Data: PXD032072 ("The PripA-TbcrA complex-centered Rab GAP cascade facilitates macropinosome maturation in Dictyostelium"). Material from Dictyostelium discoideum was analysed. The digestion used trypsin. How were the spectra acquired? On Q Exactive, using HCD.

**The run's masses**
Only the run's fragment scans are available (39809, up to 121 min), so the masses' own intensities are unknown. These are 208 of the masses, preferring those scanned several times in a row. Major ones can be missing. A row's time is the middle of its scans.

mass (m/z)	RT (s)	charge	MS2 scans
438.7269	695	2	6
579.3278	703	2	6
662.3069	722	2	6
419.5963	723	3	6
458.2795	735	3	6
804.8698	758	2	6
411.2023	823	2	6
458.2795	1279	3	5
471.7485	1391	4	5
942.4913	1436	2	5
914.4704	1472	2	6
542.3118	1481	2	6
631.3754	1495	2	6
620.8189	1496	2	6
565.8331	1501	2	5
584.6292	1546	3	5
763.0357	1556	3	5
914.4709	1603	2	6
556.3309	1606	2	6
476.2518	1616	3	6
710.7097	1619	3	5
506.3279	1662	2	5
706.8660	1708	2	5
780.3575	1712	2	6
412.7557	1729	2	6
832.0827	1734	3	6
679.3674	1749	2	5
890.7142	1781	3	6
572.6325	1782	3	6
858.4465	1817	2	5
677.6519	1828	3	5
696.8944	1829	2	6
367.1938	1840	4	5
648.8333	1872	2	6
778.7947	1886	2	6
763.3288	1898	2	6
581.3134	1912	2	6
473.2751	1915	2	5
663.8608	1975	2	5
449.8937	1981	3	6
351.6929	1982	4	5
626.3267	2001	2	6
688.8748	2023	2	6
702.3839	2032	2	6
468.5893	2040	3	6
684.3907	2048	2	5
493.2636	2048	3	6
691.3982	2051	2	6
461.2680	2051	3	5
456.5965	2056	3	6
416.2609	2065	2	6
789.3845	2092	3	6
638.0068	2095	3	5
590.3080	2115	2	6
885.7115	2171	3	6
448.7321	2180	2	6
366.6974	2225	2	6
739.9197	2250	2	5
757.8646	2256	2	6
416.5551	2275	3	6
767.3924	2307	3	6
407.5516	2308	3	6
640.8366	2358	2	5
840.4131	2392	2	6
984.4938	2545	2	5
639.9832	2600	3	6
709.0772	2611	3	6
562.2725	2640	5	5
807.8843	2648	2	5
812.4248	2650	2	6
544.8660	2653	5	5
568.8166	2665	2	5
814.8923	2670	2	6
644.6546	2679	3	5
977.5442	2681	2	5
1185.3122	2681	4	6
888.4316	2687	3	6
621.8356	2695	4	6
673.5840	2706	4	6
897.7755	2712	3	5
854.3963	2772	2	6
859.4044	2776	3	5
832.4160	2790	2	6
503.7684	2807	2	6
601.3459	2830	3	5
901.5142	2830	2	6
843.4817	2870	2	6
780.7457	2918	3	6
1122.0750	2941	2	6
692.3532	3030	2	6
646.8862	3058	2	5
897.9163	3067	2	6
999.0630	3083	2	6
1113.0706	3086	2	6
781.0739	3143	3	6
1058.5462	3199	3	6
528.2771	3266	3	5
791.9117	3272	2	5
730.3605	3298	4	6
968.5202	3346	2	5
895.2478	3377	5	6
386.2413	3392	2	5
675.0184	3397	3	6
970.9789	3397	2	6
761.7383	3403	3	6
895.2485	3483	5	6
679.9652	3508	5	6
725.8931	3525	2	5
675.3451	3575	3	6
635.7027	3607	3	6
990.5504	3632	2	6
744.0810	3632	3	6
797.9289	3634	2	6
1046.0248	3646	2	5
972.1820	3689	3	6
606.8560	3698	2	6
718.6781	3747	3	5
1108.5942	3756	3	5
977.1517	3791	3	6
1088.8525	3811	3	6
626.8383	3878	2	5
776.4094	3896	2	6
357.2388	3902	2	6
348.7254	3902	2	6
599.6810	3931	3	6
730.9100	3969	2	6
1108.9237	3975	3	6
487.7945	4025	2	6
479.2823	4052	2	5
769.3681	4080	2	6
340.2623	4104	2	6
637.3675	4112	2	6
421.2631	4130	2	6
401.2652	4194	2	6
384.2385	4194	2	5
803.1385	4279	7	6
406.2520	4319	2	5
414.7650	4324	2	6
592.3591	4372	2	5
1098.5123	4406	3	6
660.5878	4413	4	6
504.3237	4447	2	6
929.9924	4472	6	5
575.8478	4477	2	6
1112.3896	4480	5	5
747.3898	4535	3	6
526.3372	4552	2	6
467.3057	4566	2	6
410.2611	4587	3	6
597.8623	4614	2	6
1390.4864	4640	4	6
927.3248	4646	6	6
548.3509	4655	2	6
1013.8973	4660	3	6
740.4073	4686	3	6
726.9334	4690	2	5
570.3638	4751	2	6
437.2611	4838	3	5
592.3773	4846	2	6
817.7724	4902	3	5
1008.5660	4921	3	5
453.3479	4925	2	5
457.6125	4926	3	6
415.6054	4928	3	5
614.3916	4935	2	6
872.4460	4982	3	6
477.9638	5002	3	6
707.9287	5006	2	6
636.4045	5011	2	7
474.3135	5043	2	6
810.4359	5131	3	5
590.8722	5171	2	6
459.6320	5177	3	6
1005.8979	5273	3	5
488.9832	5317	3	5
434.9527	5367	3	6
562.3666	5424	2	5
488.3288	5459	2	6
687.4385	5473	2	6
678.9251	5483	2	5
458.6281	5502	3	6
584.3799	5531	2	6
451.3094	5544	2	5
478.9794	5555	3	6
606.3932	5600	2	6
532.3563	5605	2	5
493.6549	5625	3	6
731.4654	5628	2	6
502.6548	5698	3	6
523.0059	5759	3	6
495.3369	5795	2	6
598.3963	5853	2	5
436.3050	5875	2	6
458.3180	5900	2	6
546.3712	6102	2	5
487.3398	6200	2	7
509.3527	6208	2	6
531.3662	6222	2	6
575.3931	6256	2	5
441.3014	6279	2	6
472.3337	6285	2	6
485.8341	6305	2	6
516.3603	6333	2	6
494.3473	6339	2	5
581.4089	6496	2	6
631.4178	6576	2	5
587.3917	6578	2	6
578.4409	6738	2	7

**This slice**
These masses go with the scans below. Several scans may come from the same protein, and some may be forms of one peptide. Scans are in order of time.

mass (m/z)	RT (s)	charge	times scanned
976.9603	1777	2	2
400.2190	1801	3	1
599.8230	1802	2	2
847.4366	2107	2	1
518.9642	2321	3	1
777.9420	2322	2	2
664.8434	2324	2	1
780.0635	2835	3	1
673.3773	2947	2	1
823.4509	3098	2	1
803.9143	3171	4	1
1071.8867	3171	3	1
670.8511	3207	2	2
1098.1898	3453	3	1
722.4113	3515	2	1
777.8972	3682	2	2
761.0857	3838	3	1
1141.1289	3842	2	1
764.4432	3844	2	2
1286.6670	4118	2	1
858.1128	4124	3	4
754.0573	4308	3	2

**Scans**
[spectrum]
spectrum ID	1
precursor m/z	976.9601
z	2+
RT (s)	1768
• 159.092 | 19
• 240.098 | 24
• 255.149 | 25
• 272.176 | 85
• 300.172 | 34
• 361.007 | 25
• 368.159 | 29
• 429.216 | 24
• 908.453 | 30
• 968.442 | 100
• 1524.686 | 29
Peptide: WLESNQSAEKDEFNQK, 0.60
Peak identities: 159.09 -> imm(W) | 272.18 -> a2 | 300.17 -> b2 | 429.22 -> b3 | 908.45 -> y7 | 968.44 -> p-17^2 | 1524.69 -> y13

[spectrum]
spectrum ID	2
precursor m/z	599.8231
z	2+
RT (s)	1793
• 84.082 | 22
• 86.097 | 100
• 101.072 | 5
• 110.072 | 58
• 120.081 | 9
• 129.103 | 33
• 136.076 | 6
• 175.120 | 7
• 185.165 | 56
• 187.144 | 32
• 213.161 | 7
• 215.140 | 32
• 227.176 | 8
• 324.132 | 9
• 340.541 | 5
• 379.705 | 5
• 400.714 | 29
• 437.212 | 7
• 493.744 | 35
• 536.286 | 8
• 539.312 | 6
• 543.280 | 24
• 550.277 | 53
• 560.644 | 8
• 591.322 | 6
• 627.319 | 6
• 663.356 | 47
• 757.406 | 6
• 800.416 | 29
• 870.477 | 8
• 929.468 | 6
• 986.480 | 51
Peptide: LVGEHLFNNR, 0.99
Peak identities: 86.10 -> imm(L/I) | 110.07 -> imm(H) | 120.08 -> imm(F) | 175.12 -> y1 | 185.17 -> a2 | 213.16 -> b2 | 324.13 -> GEH internal | 400.71 -> y6^2 | 493.74 -> y8^2 | 536.29 -> b5 | 543.28 -> y9^2 | 550.28 -> y4 | 663.36 -> y5 | 800.42 -> y6 | 929.47 -> y7 | 986.48 -> y8

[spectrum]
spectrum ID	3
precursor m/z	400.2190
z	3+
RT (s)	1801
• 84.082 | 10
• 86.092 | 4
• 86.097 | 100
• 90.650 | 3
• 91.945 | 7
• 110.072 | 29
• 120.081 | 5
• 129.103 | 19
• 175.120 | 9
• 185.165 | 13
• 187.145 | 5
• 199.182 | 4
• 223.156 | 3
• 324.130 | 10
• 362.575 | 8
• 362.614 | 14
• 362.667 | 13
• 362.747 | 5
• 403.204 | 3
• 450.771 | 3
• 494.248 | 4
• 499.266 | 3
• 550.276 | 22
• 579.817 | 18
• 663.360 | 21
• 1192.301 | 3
Same neutral mass as scan 2, in a different charge state and at about the same time. Recurring here: scan 2's y1, y4 and y5.
Peptide: LVGEHLFNNR, 0.90
Peak identities: 86.10 -> imm(L/I) | 110.07 -> imm(H) | 120.08 -> imm(F) | 175.12 -> y1 | 185.17 -> a2 | 324.13 -> GEH internal | 403.20 -> y3 | 550.28 -> y4 | 663.36 -> y5

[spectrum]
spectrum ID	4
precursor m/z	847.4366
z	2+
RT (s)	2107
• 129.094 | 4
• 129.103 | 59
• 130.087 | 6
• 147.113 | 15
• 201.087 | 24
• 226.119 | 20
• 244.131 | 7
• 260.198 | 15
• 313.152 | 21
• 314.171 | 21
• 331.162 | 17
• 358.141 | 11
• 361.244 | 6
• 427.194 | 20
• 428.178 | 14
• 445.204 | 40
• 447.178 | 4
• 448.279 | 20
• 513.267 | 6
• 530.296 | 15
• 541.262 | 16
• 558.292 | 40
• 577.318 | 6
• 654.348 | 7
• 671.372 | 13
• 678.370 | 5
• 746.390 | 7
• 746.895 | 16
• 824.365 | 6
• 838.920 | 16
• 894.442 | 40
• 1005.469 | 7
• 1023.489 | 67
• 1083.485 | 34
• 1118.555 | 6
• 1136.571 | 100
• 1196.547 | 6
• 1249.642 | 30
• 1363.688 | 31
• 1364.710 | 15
Peptide: SDKNIIESETESTLK, 0.99
Peak identities: 129.10 -> y1-18 | 130.09 -> y1-17 | 147.11 -> y1 | 244.13 -> DK internal | 260.20 -> y2 | 313.15 -> b3-18 | 331.16 -> b3 | 361.24 -> y3 | 427.19 -> b4-18 | 428.18 -> b4-17 | 445.20 -> b4 | 448.28 -> y4 | 530.30 -> a5 | 541.26 -> b5-17 | 558.29 -> b5 | 577.32 -> y5 | 654.35 -> b6-17 | 671.37 -> b6 | 678.37 -> y6 | 746.39 -> y13^2 | 838.92 -> p-17^2 | 894.44 -> y8 | 1005.47 -> y9-18 | 1023.49 -> y9 | 1118.56 -> y10-18 | 1136.57 -> y10 | 1249.64 -> y11 | 1363.69 -> y12

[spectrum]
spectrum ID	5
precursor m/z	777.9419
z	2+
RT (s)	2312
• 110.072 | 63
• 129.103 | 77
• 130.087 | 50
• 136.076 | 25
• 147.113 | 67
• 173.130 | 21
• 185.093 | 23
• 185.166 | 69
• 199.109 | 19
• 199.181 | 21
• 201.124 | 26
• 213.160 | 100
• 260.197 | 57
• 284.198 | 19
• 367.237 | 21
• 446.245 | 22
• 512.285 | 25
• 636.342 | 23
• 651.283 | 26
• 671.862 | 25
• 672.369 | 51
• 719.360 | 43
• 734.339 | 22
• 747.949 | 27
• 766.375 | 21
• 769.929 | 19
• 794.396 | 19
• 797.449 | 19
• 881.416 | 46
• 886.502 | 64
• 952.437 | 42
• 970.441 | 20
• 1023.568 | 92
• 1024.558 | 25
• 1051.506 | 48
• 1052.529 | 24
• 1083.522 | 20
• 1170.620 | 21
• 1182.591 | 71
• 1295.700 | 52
Peptide: VLATFHQANAELLK, 0.99
Peak identities: 110.07 -> imm(H) | 129.10 -> y1-18 | 130.09 -> y1-17 | 147.11 -> y1 | 185.17 -> a2 | 213.16 -> b2 | 260.20 -> y2 | 284.20 -> b3 | 367.24 -> b4-18 | 512.29 -> y9^2 | 636.34 -> y11^2 | 671.86 -> y12^2 | 886.50 -> y8 | 1023.57 -> y9 | 1170.62 -> y10 | 1182.59 -> b11

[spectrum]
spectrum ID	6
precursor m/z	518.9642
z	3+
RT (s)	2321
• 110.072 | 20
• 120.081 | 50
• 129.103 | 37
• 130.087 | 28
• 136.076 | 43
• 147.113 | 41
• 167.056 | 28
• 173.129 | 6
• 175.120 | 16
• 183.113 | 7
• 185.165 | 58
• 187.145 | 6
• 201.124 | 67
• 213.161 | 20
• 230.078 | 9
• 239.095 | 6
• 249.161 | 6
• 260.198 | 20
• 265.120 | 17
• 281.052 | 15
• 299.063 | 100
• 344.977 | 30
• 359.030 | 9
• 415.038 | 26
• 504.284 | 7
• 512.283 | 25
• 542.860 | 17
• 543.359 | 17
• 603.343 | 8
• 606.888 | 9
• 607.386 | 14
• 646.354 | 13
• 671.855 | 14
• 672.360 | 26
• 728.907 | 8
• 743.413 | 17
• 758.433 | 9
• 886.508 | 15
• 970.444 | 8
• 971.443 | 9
The same neutral mass as scan 5, at another charge and at about the same time. Shared peaks include that scan's b2, y1, y2, y8, y9^2 and y12^2.
Peptide: VLATFHQANAELLK, 0.99
Peak identities: 110.07 -> imm(H) | 120.08 -> imm(F) | 129.10 -> y1-18 | 130.09 -> y1-17 | 147.11 -> y1 | 185.17 -> a2 | 187.15 -> y3^2 | 213.16 -> b2 | 260.20 -> y2 | 512.28 -> y9^2 | 671.86 -> y12^2 | 758.43 -> y7 | 886.51 -> y8

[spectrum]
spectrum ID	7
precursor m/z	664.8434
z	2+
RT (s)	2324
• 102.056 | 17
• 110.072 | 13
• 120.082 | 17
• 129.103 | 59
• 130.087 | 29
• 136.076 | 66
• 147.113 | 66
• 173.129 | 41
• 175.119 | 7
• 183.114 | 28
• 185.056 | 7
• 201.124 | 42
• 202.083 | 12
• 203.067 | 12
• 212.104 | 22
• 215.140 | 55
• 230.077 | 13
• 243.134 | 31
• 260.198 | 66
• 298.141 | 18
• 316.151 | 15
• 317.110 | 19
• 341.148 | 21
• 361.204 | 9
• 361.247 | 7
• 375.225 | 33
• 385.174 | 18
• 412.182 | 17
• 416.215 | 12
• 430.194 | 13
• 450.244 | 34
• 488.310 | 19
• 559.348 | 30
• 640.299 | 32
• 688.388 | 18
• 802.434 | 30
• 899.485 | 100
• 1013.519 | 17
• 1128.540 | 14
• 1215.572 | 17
Peptide: LSDNPNEALDLK, 0.99
Peak identities: 102.06 -> imm(E) | 129.10 -> y1-18 | 130.09 -> y1-17 | 147.11 -> y1 | 173.13 -> a2 | 183.11 -> b2-18 | 185.06 -> SD-18 internal | 201.12 -> b2 | 202.08 -> DN-28 internal | 203.07 -> SD internal | 212.10 -> NP internal | 230.08 -> DN internal | 260.20 -> y2 | 298.14 -> b3-18 | 316.15 -> b3 | 317.11 -> SDN internal | 341.15 -> PNE internal | 375.23 -> y3 | 412.18 -> b4-18 | 430.19 -> b4 | 450.24 -> y8^2 | 488.31 -> y4 | 559.35 -> y5 | 640.30 -> PNEALD internal | 688.39 -> y6 | 802.43 -> y7 | 899.49 -> y8 | 1013.52 -> y9 | 1215.57 -> y11

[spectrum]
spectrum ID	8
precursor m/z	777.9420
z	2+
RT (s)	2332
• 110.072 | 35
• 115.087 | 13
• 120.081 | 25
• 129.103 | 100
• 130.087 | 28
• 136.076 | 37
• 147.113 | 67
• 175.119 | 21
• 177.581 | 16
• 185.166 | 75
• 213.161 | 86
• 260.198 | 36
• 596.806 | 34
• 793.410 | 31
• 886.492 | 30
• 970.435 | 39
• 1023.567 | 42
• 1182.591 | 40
Same precursor as scan 5 and at about the same time. Recurring here: that scan's b2, b11, y1, y2, y8 and y9.
Peptide: VLATFHQANAELLK, 0.90
Peak identities: 110.07 -> imm(H) | 120.08 -> imm(F) | 129.10 -> y1-18 | 130.09 -> y1-17 | 147.11 -> y1 | 185.17 -> a2 | 213.16 -> b2 | 260.20 -> y2 | 886.49 -> y8 | 1023.57 -> y9 | 1182.59 -> b11

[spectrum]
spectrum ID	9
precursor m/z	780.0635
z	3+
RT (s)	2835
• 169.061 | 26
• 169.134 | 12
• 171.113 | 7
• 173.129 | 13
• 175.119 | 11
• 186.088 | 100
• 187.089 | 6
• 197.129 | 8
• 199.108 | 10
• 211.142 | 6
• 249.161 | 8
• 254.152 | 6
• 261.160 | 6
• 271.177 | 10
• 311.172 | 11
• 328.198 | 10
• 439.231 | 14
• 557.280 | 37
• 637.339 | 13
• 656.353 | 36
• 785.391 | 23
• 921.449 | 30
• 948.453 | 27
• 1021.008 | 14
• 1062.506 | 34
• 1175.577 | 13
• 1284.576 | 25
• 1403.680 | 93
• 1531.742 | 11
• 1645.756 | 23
Peptide: ANIPTPVNQPMLNYEVGSTHR, 0.99
Peak identities: 169.06 -> b2-17 | 169.13 -> PV-28 internal | 171.11 -> PT-28 internal | 175.12 -> y1 | 186.09 -> b2 | 197.13 -> PV internal | 199.11 -> PT internal | 271.18 -> a3 | 311.17 -> PVN internal | 439.23 -> PVNQ internal | 557.28 -> y5 | 656.35 -> y6 | 785.39 -> y7 | 921.45 -> y16^2 | 948.45 -> y8 | 1062.51 -> y9 | 1175.58 -> y10 | 1403.68 -> y12 | 1531.74 -> y13 | 1645.76 -> y14

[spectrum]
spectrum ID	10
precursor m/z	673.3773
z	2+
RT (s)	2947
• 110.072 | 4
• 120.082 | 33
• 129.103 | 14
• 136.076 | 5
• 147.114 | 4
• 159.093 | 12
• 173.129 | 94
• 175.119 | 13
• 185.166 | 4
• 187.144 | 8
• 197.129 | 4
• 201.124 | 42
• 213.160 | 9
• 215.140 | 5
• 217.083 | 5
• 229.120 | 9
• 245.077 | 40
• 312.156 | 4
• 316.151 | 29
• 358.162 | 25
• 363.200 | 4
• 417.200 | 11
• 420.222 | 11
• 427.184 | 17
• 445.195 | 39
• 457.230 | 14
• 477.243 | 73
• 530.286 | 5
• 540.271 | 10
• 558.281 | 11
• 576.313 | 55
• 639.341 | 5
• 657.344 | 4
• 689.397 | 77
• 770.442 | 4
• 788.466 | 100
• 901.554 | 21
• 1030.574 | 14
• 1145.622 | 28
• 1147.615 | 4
Peptide: SIDEIVLVGGSTR, 0.99
Peak identities: 173.13 -> a2 | 175.12 -> y1 | 185.17 -> IV-28 internal | 201.12 -> b2 | 213.16 -> IV internal | 217.08 -> DE-28 internal | 229.12 -> ID internal | 245.08 -> DE internal | 316.15 -> b3 | 358.16 -> IDE internal | 363.20 -> y3 | 417.20 -> a4 | 420.22 -> y4 | 427.18 -> b4-18 | 445.20 -> b4 | 457.23 -> DEIV internal | 477.24 -> y5 | 530.29 -> a5 | 540.27 -> b5-18 | 558.28 -> b5 | 576.31 -> y6 | 639.34 -> b6-18 | 657.34 -> b6 | 689.40 -> y7 | 788.47 -> y8 | 901.55 -> y9 | 1145.62 -> y11

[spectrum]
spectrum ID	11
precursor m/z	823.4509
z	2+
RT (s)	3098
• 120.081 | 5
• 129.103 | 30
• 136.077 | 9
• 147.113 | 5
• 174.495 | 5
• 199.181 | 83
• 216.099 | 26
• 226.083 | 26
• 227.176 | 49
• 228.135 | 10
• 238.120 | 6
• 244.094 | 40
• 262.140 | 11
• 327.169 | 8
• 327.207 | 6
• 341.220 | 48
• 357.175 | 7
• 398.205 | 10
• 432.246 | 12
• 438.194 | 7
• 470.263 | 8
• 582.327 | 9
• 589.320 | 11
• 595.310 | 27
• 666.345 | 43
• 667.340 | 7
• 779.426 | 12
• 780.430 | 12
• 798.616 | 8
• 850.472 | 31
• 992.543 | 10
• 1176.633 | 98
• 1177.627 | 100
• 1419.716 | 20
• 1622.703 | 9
Peptide: IINEPSAAAIAYGLDK, 0.99
Peak identities: 129.10 -> y1-18 | 136.08 -> imm(Y) | 147.11 -> y1 | 199.18 -> a2 | 216.10 -> NE-28 internal | 226.08 -> NE-18 internal | 227.18 -> b2 | 228.14 -> IN internal | 244.09 -> NE internal | 262.14 -> y2 | 327.17 -> PSAA internal | 341.22 -> b3 | 357.18 -> INE internal | 398.21 -> PSAAA internal | 432.25 -> y4 | 470.26 -> b4 | 595.31 -> y5 | 666.35 -> y6 | 779.43 -> y7 | 850.47 -> y8 | 992.54 -> y10 | 1176.63 -> y12 | 1177.63 -> y12 M+1 | 1419.72 -> y14

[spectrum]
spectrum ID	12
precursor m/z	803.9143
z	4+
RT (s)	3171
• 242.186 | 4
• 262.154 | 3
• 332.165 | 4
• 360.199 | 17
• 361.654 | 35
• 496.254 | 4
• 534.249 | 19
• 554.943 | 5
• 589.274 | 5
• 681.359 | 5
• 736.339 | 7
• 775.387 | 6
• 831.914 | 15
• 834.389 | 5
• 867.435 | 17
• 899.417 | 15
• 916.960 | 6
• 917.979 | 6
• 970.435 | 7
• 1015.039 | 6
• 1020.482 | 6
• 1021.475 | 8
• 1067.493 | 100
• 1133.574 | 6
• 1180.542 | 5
Peptide: MKETAESYLGKPVNNAVITVPAYFNDGQR, 0.90
Peak identities: 360.20 -> y3 | 496.25 -> PVNNA internal | 534.25 -> y9^2 | 554.94 -> b15^3 | 589.27 -> y5 | 736.34 -> y6 | 831.91 -> b15^2 | 867.44 -> b16^2 | 899.42 -> y7 | 916.96 -> b17^2 | 970.44 -> y8 | 1015.04 -> b19-18^2 | 1067.49 -> y9

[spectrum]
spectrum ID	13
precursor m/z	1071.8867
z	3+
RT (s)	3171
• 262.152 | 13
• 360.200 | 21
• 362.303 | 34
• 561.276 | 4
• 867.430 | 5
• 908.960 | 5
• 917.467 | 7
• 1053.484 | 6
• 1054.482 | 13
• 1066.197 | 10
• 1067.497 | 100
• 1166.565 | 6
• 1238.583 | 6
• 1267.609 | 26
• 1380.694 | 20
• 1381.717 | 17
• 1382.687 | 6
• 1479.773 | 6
Peptide: MKETAESYLGKPVNNAVITVPAYFNDGQR via the M+1 peak, 0.85
Peak identities: 360.20 -> y3 | 561.28 -> b5 | 867.43 -> b16^2 | 1053.48 -> b9 | 1054.48 -> b9 M+1 | 1067.50 -> y9 | 1166.57 -> y10 | 1267.61 -> y11 | 1380.69 -> y12 | 1479.77 -> y13

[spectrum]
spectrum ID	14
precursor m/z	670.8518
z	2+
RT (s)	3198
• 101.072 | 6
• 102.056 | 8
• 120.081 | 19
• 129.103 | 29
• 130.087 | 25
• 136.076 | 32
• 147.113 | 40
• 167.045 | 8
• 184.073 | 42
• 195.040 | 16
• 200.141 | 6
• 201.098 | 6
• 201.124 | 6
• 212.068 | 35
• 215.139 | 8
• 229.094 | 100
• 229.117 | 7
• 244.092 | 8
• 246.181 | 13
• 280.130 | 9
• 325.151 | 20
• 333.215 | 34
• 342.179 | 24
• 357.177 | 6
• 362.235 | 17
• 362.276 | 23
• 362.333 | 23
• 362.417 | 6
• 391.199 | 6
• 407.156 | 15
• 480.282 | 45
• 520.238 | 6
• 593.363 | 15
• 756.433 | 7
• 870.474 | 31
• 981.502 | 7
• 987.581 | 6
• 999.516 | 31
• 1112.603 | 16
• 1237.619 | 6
Peptide: NNLENYIFSVK, 0.99
Peak identities: 102.06 -> imm(E) | 120.08 -> imm(F) | 129.10 -> y1-18 | 130.09 -> y1-17 | 136.08 -> imm(Y) | 147.11 -> y1 | 201.10 -> a2 | 212.07 -> b2-17 | 229.09 -> b2 | 244.09 -> EN internal | 246.18 -> y2 | 325.15 -> b3-17 | 333.22 -> y3 | 342.18 -> b3 | 357.18 -> NLE internal | 391.20 -> NYI internal | 407.16 -> ENY internal | 480.28 -> y4 | 520.24 -> LENY internal | 593.36 -> y5 | 756.43 -> y6 | 870.47 -> y7 | 981.50 -> y8-18 | 999.52 -> y8 | 1112.60 -> y9

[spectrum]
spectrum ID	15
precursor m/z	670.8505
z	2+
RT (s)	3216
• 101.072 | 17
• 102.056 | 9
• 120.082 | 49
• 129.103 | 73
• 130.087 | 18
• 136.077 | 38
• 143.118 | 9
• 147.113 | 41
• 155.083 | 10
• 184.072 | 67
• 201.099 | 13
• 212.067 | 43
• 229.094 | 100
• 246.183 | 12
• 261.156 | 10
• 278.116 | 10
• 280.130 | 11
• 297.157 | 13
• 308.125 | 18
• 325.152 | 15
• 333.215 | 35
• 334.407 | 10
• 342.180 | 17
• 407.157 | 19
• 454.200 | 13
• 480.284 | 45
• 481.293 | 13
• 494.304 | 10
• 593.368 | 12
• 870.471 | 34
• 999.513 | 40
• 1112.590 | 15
The same precursor as scan 14 and at about the same time. Shared peaks include scan 14's y1, y2, y3, y4, y5, y7, y8 and y9.
Peptide: NNLENYIFSVK, 0.99
Peak identities: 102.06 -> imm(E) | 120.08 -> imm(F) | 129.10 -> y1-18 | 130.09 -> y1-17 | 136.08 -> imm(Y) | 147.11 -> y1 | 201.10 -> a2 | 212.07 -> b2-17 | 229.09 -> b2 | 246.18 -> y2 | 278.12 -> NY internal | 325.15 -> b3-17 | 333.22 -> y3 | 342.18 -> b3 | 407.16 -> ENY internal | 454.20 -> b4-17 | 480.28 -> y4 | 593.37 -> y5 | 870.47 -> y7 | 999.51 -> y8 | 1112.59 -> y9

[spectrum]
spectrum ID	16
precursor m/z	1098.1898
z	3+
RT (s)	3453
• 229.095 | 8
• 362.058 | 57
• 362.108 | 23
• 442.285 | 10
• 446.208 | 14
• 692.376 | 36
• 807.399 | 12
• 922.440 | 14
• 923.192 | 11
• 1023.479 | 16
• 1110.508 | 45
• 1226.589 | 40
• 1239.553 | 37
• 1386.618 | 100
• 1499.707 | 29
Peptide: GGNYVLDLHEQPNNNQIFESTDDYSGPLR, 0.90
Peak identities: 229.10 -> b3 | 442.29 -> y4 | 692.38 -> y6 | 807.40 -> y7 | 922.44 -> y8 | 1023.48 -> y9 | 1110.51 -> y10 | 1226.59 -> b11 | 1239.55 -> y11 | 1386.62 -> y12 | 1499.71 -> y13

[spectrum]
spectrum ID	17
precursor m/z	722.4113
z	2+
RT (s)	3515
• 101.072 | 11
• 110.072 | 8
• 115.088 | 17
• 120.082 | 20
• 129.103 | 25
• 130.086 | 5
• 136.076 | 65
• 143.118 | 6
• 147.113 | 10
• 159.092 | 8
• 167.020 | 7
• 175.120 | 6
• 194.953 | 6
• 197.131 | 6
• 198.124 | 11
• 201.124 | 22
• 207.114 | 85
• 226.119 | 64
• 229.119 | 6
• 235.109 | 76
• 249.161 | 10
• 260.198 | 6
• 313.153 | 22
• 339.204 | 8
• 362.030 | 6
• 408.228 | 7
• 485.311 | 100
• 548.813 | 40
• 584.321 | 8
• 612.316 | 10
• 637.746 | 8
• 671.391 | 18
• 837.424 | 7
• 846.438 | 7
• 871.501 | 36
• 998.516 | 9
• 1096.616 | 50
Peptide: AYIPQSLWPQIK, 0.99
Peak identities: 101.07 -> imm(Q) | 129.10 -> y1-18 | 130.09 -> y1-17 | 136.08 -> imm(Y) | 147.11 -> y1 | 159.09 -> imm(W) | 198.12 -> PQ-28 internal | 201.12 -> SL internal | 207.11 -> a2 | 226.12 -> PQ internal | 235.11 -> b2 | 260.20 -> y2 | 313.15 -> PQS internal | 339.20 -> IPQ internal | 485.31 -> y4 | 548.81 -> y9^2 | 612.32 -> PQSLW internal | 671.39 -> y5 | 871.50 -> y7 | 1096.62 -> y9

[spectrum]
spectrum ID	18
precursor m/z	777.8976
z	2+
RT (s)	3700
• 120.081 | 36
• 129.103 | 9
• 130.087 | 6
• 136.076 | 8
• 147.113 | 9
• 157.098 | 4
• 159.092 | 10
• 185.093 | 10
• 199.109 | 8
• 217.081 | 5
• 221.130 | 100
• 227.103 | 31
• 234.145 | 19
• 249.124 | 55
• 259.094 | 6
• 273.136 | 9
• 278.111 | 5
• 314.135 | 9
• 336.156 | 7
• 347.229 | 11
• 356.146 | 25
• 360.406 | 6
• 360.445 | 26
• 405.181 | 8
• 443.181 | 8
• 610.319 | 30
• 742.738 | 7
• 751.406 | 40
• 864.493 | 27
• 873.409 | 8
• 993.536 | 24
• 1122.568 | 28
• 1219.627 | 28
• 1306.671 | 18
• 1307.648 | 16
Peptide: TFSPEEISSMVLSK, 0.99
Peak identities: 120.08 -> imm(F) | 129.10 -> y1-18 | 130.09 -> y1-17 | 147.11 -> y1 | 157.10 -> SP-28 internal | 185.09 -> SP internal | 199.11 -> PE-28 internal | 221.13 -> a2 | 227.10 -> PE internal | 234.15 -> y2 | 249.12 -> b2 | 259.09 -> EE internal | 314.14 -> SPE internal | 336.16 -> b3 | 347.23 -> y3 | 356.15 -> PEE internal | 405.18 -> SSMV internal | 443.18 -> SPEE internal | 610.32 -> y11^2 | 751.41 -> y7 | 864.49 -> y8 | 873.41 -> b8-18 | 993.54 -> y9 | 1122.57 -> y10 | 1219.63 -> y11 | 1306.67 -> y12

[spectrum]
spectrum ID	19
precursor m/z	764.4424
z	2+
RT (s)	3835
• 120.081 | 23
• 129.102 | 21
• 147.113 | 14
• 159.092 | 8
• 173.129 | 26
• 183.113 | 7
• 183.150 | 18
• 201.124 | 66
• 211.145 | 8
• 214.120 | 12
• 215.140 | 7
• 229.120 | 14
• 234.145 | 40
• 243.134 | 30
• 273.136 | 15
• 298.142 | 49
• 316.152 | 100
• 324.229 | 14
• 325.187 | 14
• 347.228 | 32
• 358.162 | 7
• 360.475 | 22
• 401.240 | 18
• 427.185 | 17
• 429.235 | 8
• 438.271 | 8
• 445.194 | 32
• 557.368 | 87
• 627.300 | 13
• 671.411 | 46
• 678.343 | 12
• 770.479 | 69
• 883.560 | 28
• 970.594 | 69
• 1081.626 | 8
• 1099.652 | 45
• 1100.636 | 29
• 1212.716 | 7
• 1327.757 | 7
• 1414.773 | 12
Peptide: ISDLESIVNPILSK, 0.99
Peak identities: 129.10 -> y1-18 | 147.11 -> y1 | 173.13 -> a2 | 183.11 -> b2-18 | 183.15 -> PI-28 internal | 201.12 -> b2 | 211.15 -> PI internal | 214.12 -> VN internal | 215.14 -> LE-28 internal | 229.12 -> DL internal | 234.15 -> y2 | 243.13 -> LE internal | 298.14 -> b3-18 | 316.15 -> b3 | 324.23 -> PIL internal | 325.19 -> NPI internal | 347.23 -> y3 | 358.16 -> DLE internal | 401.24 -> a4 | 429.24 -> b4 | 438.27 -> NPIL internal | 445.19 -> SDLE internal | 557.37 -> y5 | 627.30 -> b6-18 | 671.41 -> y6 | 770.48 -> y7 | 883.56 -> y8 | 970.59 -> y9 | 1081.63 -> y10-18 | 1099.65 -> y10 | 1212.72 -> y11 | 1327.76 -> y12 | 1414.77 -> y13

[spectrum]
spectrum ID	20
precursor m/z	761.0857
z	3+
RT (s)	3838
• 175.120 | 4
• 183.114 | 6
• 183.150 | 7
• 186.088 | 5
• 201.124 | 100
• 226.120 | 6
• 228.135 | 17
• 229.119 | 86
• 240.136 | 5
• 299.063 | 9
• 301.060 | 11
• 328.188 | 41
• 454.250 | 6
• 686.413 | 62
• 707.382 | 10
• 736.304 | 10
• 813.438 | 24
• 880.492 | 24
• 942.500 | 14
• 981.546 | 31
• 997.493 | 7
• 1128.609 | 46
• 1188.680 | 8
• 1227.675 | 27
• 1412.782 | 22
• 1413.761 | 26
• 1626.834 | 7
Peptide: DIVAGSIGGVGQVFTGHPLDTIK, 0.90
Peak identities: 186.09 -> GQ internal | 201.12 -> a2 | 228.14 -> QV internal | 229.12 -> b2 | 328.19 -> b3 | 686.41 -> y6 | 813.44 -> y16^2 | 880.49 -> y8 | 981.55 -> y9 | 1128.61 -> y10 | 1227.68 -> y11

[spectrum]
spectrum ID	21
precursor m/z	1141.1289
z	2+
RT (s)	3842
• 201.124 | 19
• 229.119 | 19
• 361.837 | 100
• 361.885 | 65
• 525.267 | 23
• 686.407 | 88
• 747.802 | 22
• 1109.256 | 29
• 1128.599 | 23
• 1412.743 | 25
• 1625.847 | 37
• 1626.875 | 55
Same neutral mass as scan 20, in a different charge state and at about the same time. The peaks in common include scan 20's b2, y6 and y10.
Peptide: DIVAGSIGGVGQVFTGHPLDTIK, 0.60
Peak identities: 201.12 -> a2 | 229.12 -> b2 | 525.27 -> b6-18 | 686.41 -> y6 | 1128.60 -> y10 | 1412.74 -> y13 | 1625.85 -> y16

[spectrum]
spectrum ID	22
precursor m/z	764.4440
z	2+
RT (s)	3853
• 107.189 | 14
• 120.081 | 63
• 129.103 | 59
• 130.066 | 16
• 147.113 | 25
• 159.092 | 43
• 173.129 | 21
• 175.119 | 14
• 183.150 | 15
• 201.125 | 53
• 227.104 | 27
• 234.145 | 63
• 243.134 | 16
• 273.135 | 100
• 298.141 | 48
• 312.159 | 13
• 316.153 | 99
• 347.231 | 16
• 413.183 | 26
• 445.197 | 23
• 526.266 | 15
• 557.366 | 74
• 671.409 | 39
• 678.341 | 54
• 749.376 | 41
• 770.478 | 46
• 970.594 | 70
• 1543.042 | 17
Same precursor as scan 19 and at about the same time. Shared peaks include that scan's b3, y1, y2, y3, y5, y6, y7 and y9.
Peptide: ISDLESIVNPILSK, 0.99
Peak identities: 129.10 -> y1-18 | 147.11 -> y1 | 173.13 -> a2 | 201.13 -> b2 | 234.15 -> y2 | 243.13 -> LE internal | 298.14 -> b3-18 | 316.15 -> b3 | 347.23 -> y3 | 445.20 -> SDLE internal | 557.37 -> y5 | 671.41 -> y6 | 770.48 -> y7 | 970.59 -> y9

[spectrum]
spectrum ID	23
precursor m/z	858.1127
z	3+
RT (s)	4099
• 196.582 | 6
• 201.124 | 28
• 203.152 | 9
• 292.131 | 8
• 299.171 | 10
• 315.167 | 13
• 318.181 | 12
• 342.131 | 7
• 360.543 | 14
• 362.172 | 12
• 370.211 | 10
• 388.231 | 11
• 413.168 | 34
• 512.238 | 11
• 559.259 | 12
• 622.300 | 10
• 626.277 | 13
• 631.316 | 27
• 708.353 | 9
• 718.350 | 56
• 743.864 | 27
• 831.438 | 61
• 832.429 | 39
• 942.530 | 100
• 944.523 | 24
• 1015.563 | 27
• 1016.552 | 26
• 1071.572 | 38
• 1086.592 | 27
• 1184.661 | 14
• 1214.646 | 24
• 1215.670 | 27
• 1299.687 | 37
Peptide: SINPDEAVAYGAAVQAAILSGD[Dehydrated]KSSR, 0.30
Peak identities: 201.12 -> b2 | 292.13 -> AYG internal | 299.17 -> AVQ internal | 315.17 -> b3 | 342.13 -> PDE internal | 370.21 -> AAVQ internal | 413.17 -> PDEA internal | 512.24 -> PDEAV internal | 631.32 -> y6 | 718.35 -> y7 | 831.44 -> y8 | 944.52 -> y9 | 1015.56 -> y10 | 1086.59 -> y11 | 1214.65 -> y12

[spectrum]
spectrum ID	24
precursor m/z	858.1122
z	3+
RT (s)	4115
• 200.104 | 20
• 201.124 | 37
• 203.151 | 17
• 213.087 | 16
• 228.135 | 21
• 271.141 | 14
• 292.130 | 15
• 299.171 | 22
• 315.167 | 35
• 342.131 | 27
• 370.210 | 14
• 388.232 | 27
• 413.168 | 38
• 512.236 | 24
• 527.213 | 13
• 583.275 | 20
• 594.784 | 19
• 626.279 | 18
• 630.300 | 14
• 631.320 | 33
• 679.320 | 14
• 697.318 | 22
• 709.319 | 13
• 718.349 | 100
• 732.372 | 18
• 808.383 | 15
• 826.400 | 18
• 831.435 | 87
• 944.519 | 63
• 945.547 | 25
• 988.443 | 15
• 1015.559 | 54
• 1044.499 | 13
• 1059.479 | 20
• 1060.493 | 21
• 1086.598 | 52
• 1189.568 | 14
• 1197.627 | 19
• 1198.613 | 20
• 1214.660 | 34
Peptide: none found

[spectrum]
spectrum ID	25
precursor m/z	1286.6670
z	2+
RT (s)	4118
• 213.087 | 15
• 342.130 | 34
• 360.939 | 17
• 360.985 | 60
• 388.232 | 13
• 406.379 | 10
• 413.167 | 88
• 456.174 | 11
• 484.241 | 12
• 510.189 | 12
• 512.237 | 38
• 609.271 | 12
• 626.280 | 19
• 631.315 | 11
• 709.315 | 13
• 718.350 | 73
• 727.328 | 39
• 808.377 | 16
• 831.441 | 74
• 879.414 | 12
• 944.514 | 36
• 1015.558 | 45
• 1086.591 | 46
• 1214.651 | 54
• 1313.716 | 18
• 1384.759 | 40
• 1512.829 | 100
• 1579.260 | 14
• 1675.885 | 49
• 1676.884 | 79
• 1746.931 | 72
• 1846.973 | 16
Peptide: SINPDEAVAYGAAVQAAILSGD[Dehydrated]KSSR, 0.60; else SINPDEAVAYGAAVQAAILSGDKS[Dehydrated]SR, 0.05; else SINPDEAVAYGAAVQAAILSGDKSS[Dehydrated]R, 0.05
Same sequence; the site is what is uncertain.
Peak identities for the first candidate: 213.09 -> PD internal | 342.13 -> PDE internal | 413.17 -> PDEA internal | 456.17 -> NPDE internal | 512.24 -> PDEAV internal | 631.32 -> y6 | 709.32 -> b7-18 | 718.35 -> y7 | 727.33 -> b7 | 808.38 -> b8-18 | 831.44 -> y8 | 879.41 -> b9-18 | 944.51 -> y9 | 1015.56 -> y10 | 1086.59 -> y11 | 1214.65 -> y12 | 1313.72 -> y13 | 1384.76 -> y14 | 1512.83 -> y16 | 1675.89 -> y17 | 1676.88 -> y17 M+1 | 1746.93 -> y18

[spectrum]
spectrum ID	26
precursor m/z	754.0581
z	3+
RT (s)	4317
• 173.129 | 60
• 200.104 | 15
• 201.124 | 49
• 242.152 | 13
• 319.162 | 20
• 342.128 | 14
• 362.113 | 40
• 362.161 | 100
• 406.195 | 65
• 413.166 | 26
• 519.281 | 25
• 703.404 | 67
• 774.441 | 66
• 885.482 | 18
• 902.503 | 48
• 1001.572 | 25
Peptide: SINPDEAVAYGAAVQAAILSGDK, 0.90
Peak identities: 173.13 -> a2 | 200.10 -> QA internal | 201.12 -> b2 | 242.15 -> AVA internal | 319.16 -> y3 | 406.20 -> y4 | 413.17 -> PDEA internal | 519.28 -> y5 | 703.40 -> y7 | 774.44 -> y8 | 885.48 -> y9-17 | 902.50 -> y9 | 1001.57 -> y10

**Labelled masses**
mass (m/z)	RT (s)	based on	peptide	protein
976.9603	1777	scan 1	WLESNQSAEKDEFNQK (uncertain)	DDB_G0293674, if the peptide is right
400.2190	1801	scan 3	LVGEHLFNNR	DDB_G0283293
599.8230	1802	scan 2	LVGEHLFNNR	DDB_G0283293
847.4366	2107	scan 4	SDKNIIESETESTLK	DDB_G0293674
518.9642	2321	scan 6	VLATFHQANAELLK	DDB_G0283293
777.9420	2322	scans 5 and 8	VLATFHQANAELLK	DDB_G0283293
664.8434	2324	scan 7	LSDNPNEALDLK	mcfG
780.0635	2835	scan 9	ANIPTPVNQPMLNYEVGSTHR	DDB_G0283293
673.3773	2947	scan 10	SIDEIVLVGGSTR	DDB_G0293674
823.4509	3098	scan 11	IINEPSAAAIAYGLDK	DDB_G0293674
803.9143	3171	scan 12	MKETAESYLGKPVNNAVITVPAYFNDGQR	DDB_G0293674
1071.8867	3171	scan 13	MKETAESYLGKPVNNAVITVPAYFNDGQR via the M+1 peak	DDB_G0293674
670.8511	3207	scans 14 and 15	NNLENYIFSVK	DDB_G0293674
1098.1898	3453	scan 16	GGNYVLDLHEQPNNNQIFESTDDYSGPLR	Centrosomal protein 44 kDa (Q54SG2)
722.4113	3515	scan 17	AYIPQSLWPQIK	DDB_G0283293
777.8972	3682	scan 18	TFSPEEISSMVLSK	DDB_G0293674 (or a close relative)
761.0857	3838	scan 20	DIVAGSIGGVGQVFTGHPLDTIK	mcfG
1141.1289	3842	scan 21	DIVAGSIGGVGQVFTGHPLDTIK (uncertain)	mcfG, if the peptide is right
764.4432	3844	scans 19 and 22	ISDLESIVNPILSK	DDB_G0293674
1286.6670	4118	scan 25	SINPDEAVAYGAAVQAAILSGD[Dehydrated]KSSR (uncertain)	DDB_G0293674, if the peptide is right
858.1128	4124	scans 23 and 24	SINPDEAVAYGAAVQAAILSGD[Dehydrated]KSSR (only a guess)	DDB_G0293674, if the peptide is right
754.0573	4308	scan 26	SINPDEAVAYGAAVQAAILSGDK	DDB_G0293674

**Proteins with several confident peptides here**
- Scans 2, 3, 5, 6, 8, 9 and 17: 4 peptides of Delta-1-pyrroline-5-carboxylate dehydrogenase, mitochondrial (DDB_G0283293, Q54RA2). These scans cover residues 16-36, 79-92, 258-267 and 346-357 of its 558 residues.
- Scans 4, 10, 11, 12, 13, 14, 15, 18, 19, 22 and 26: 8 peptides of Heat shock cognate 70 kDa protein 3 (DDB_G0293674, Q54BE0). These scans cover residues 112-154, 171-186, 331-343, 363-385, 541-551, 566-580 and 597-610 of its 630 residues. 1 of the peptides could also come from a close relative. Scans 1, 23 and 25 may belong here too.
- Scans 7 and 20: 2 peptides of Mitochondrial substrate carrier family protein G (mcfG, Q54BM3). These scans cover residues 16-38 and 102-113 of its 300 residues. Scan 21 may belong here too.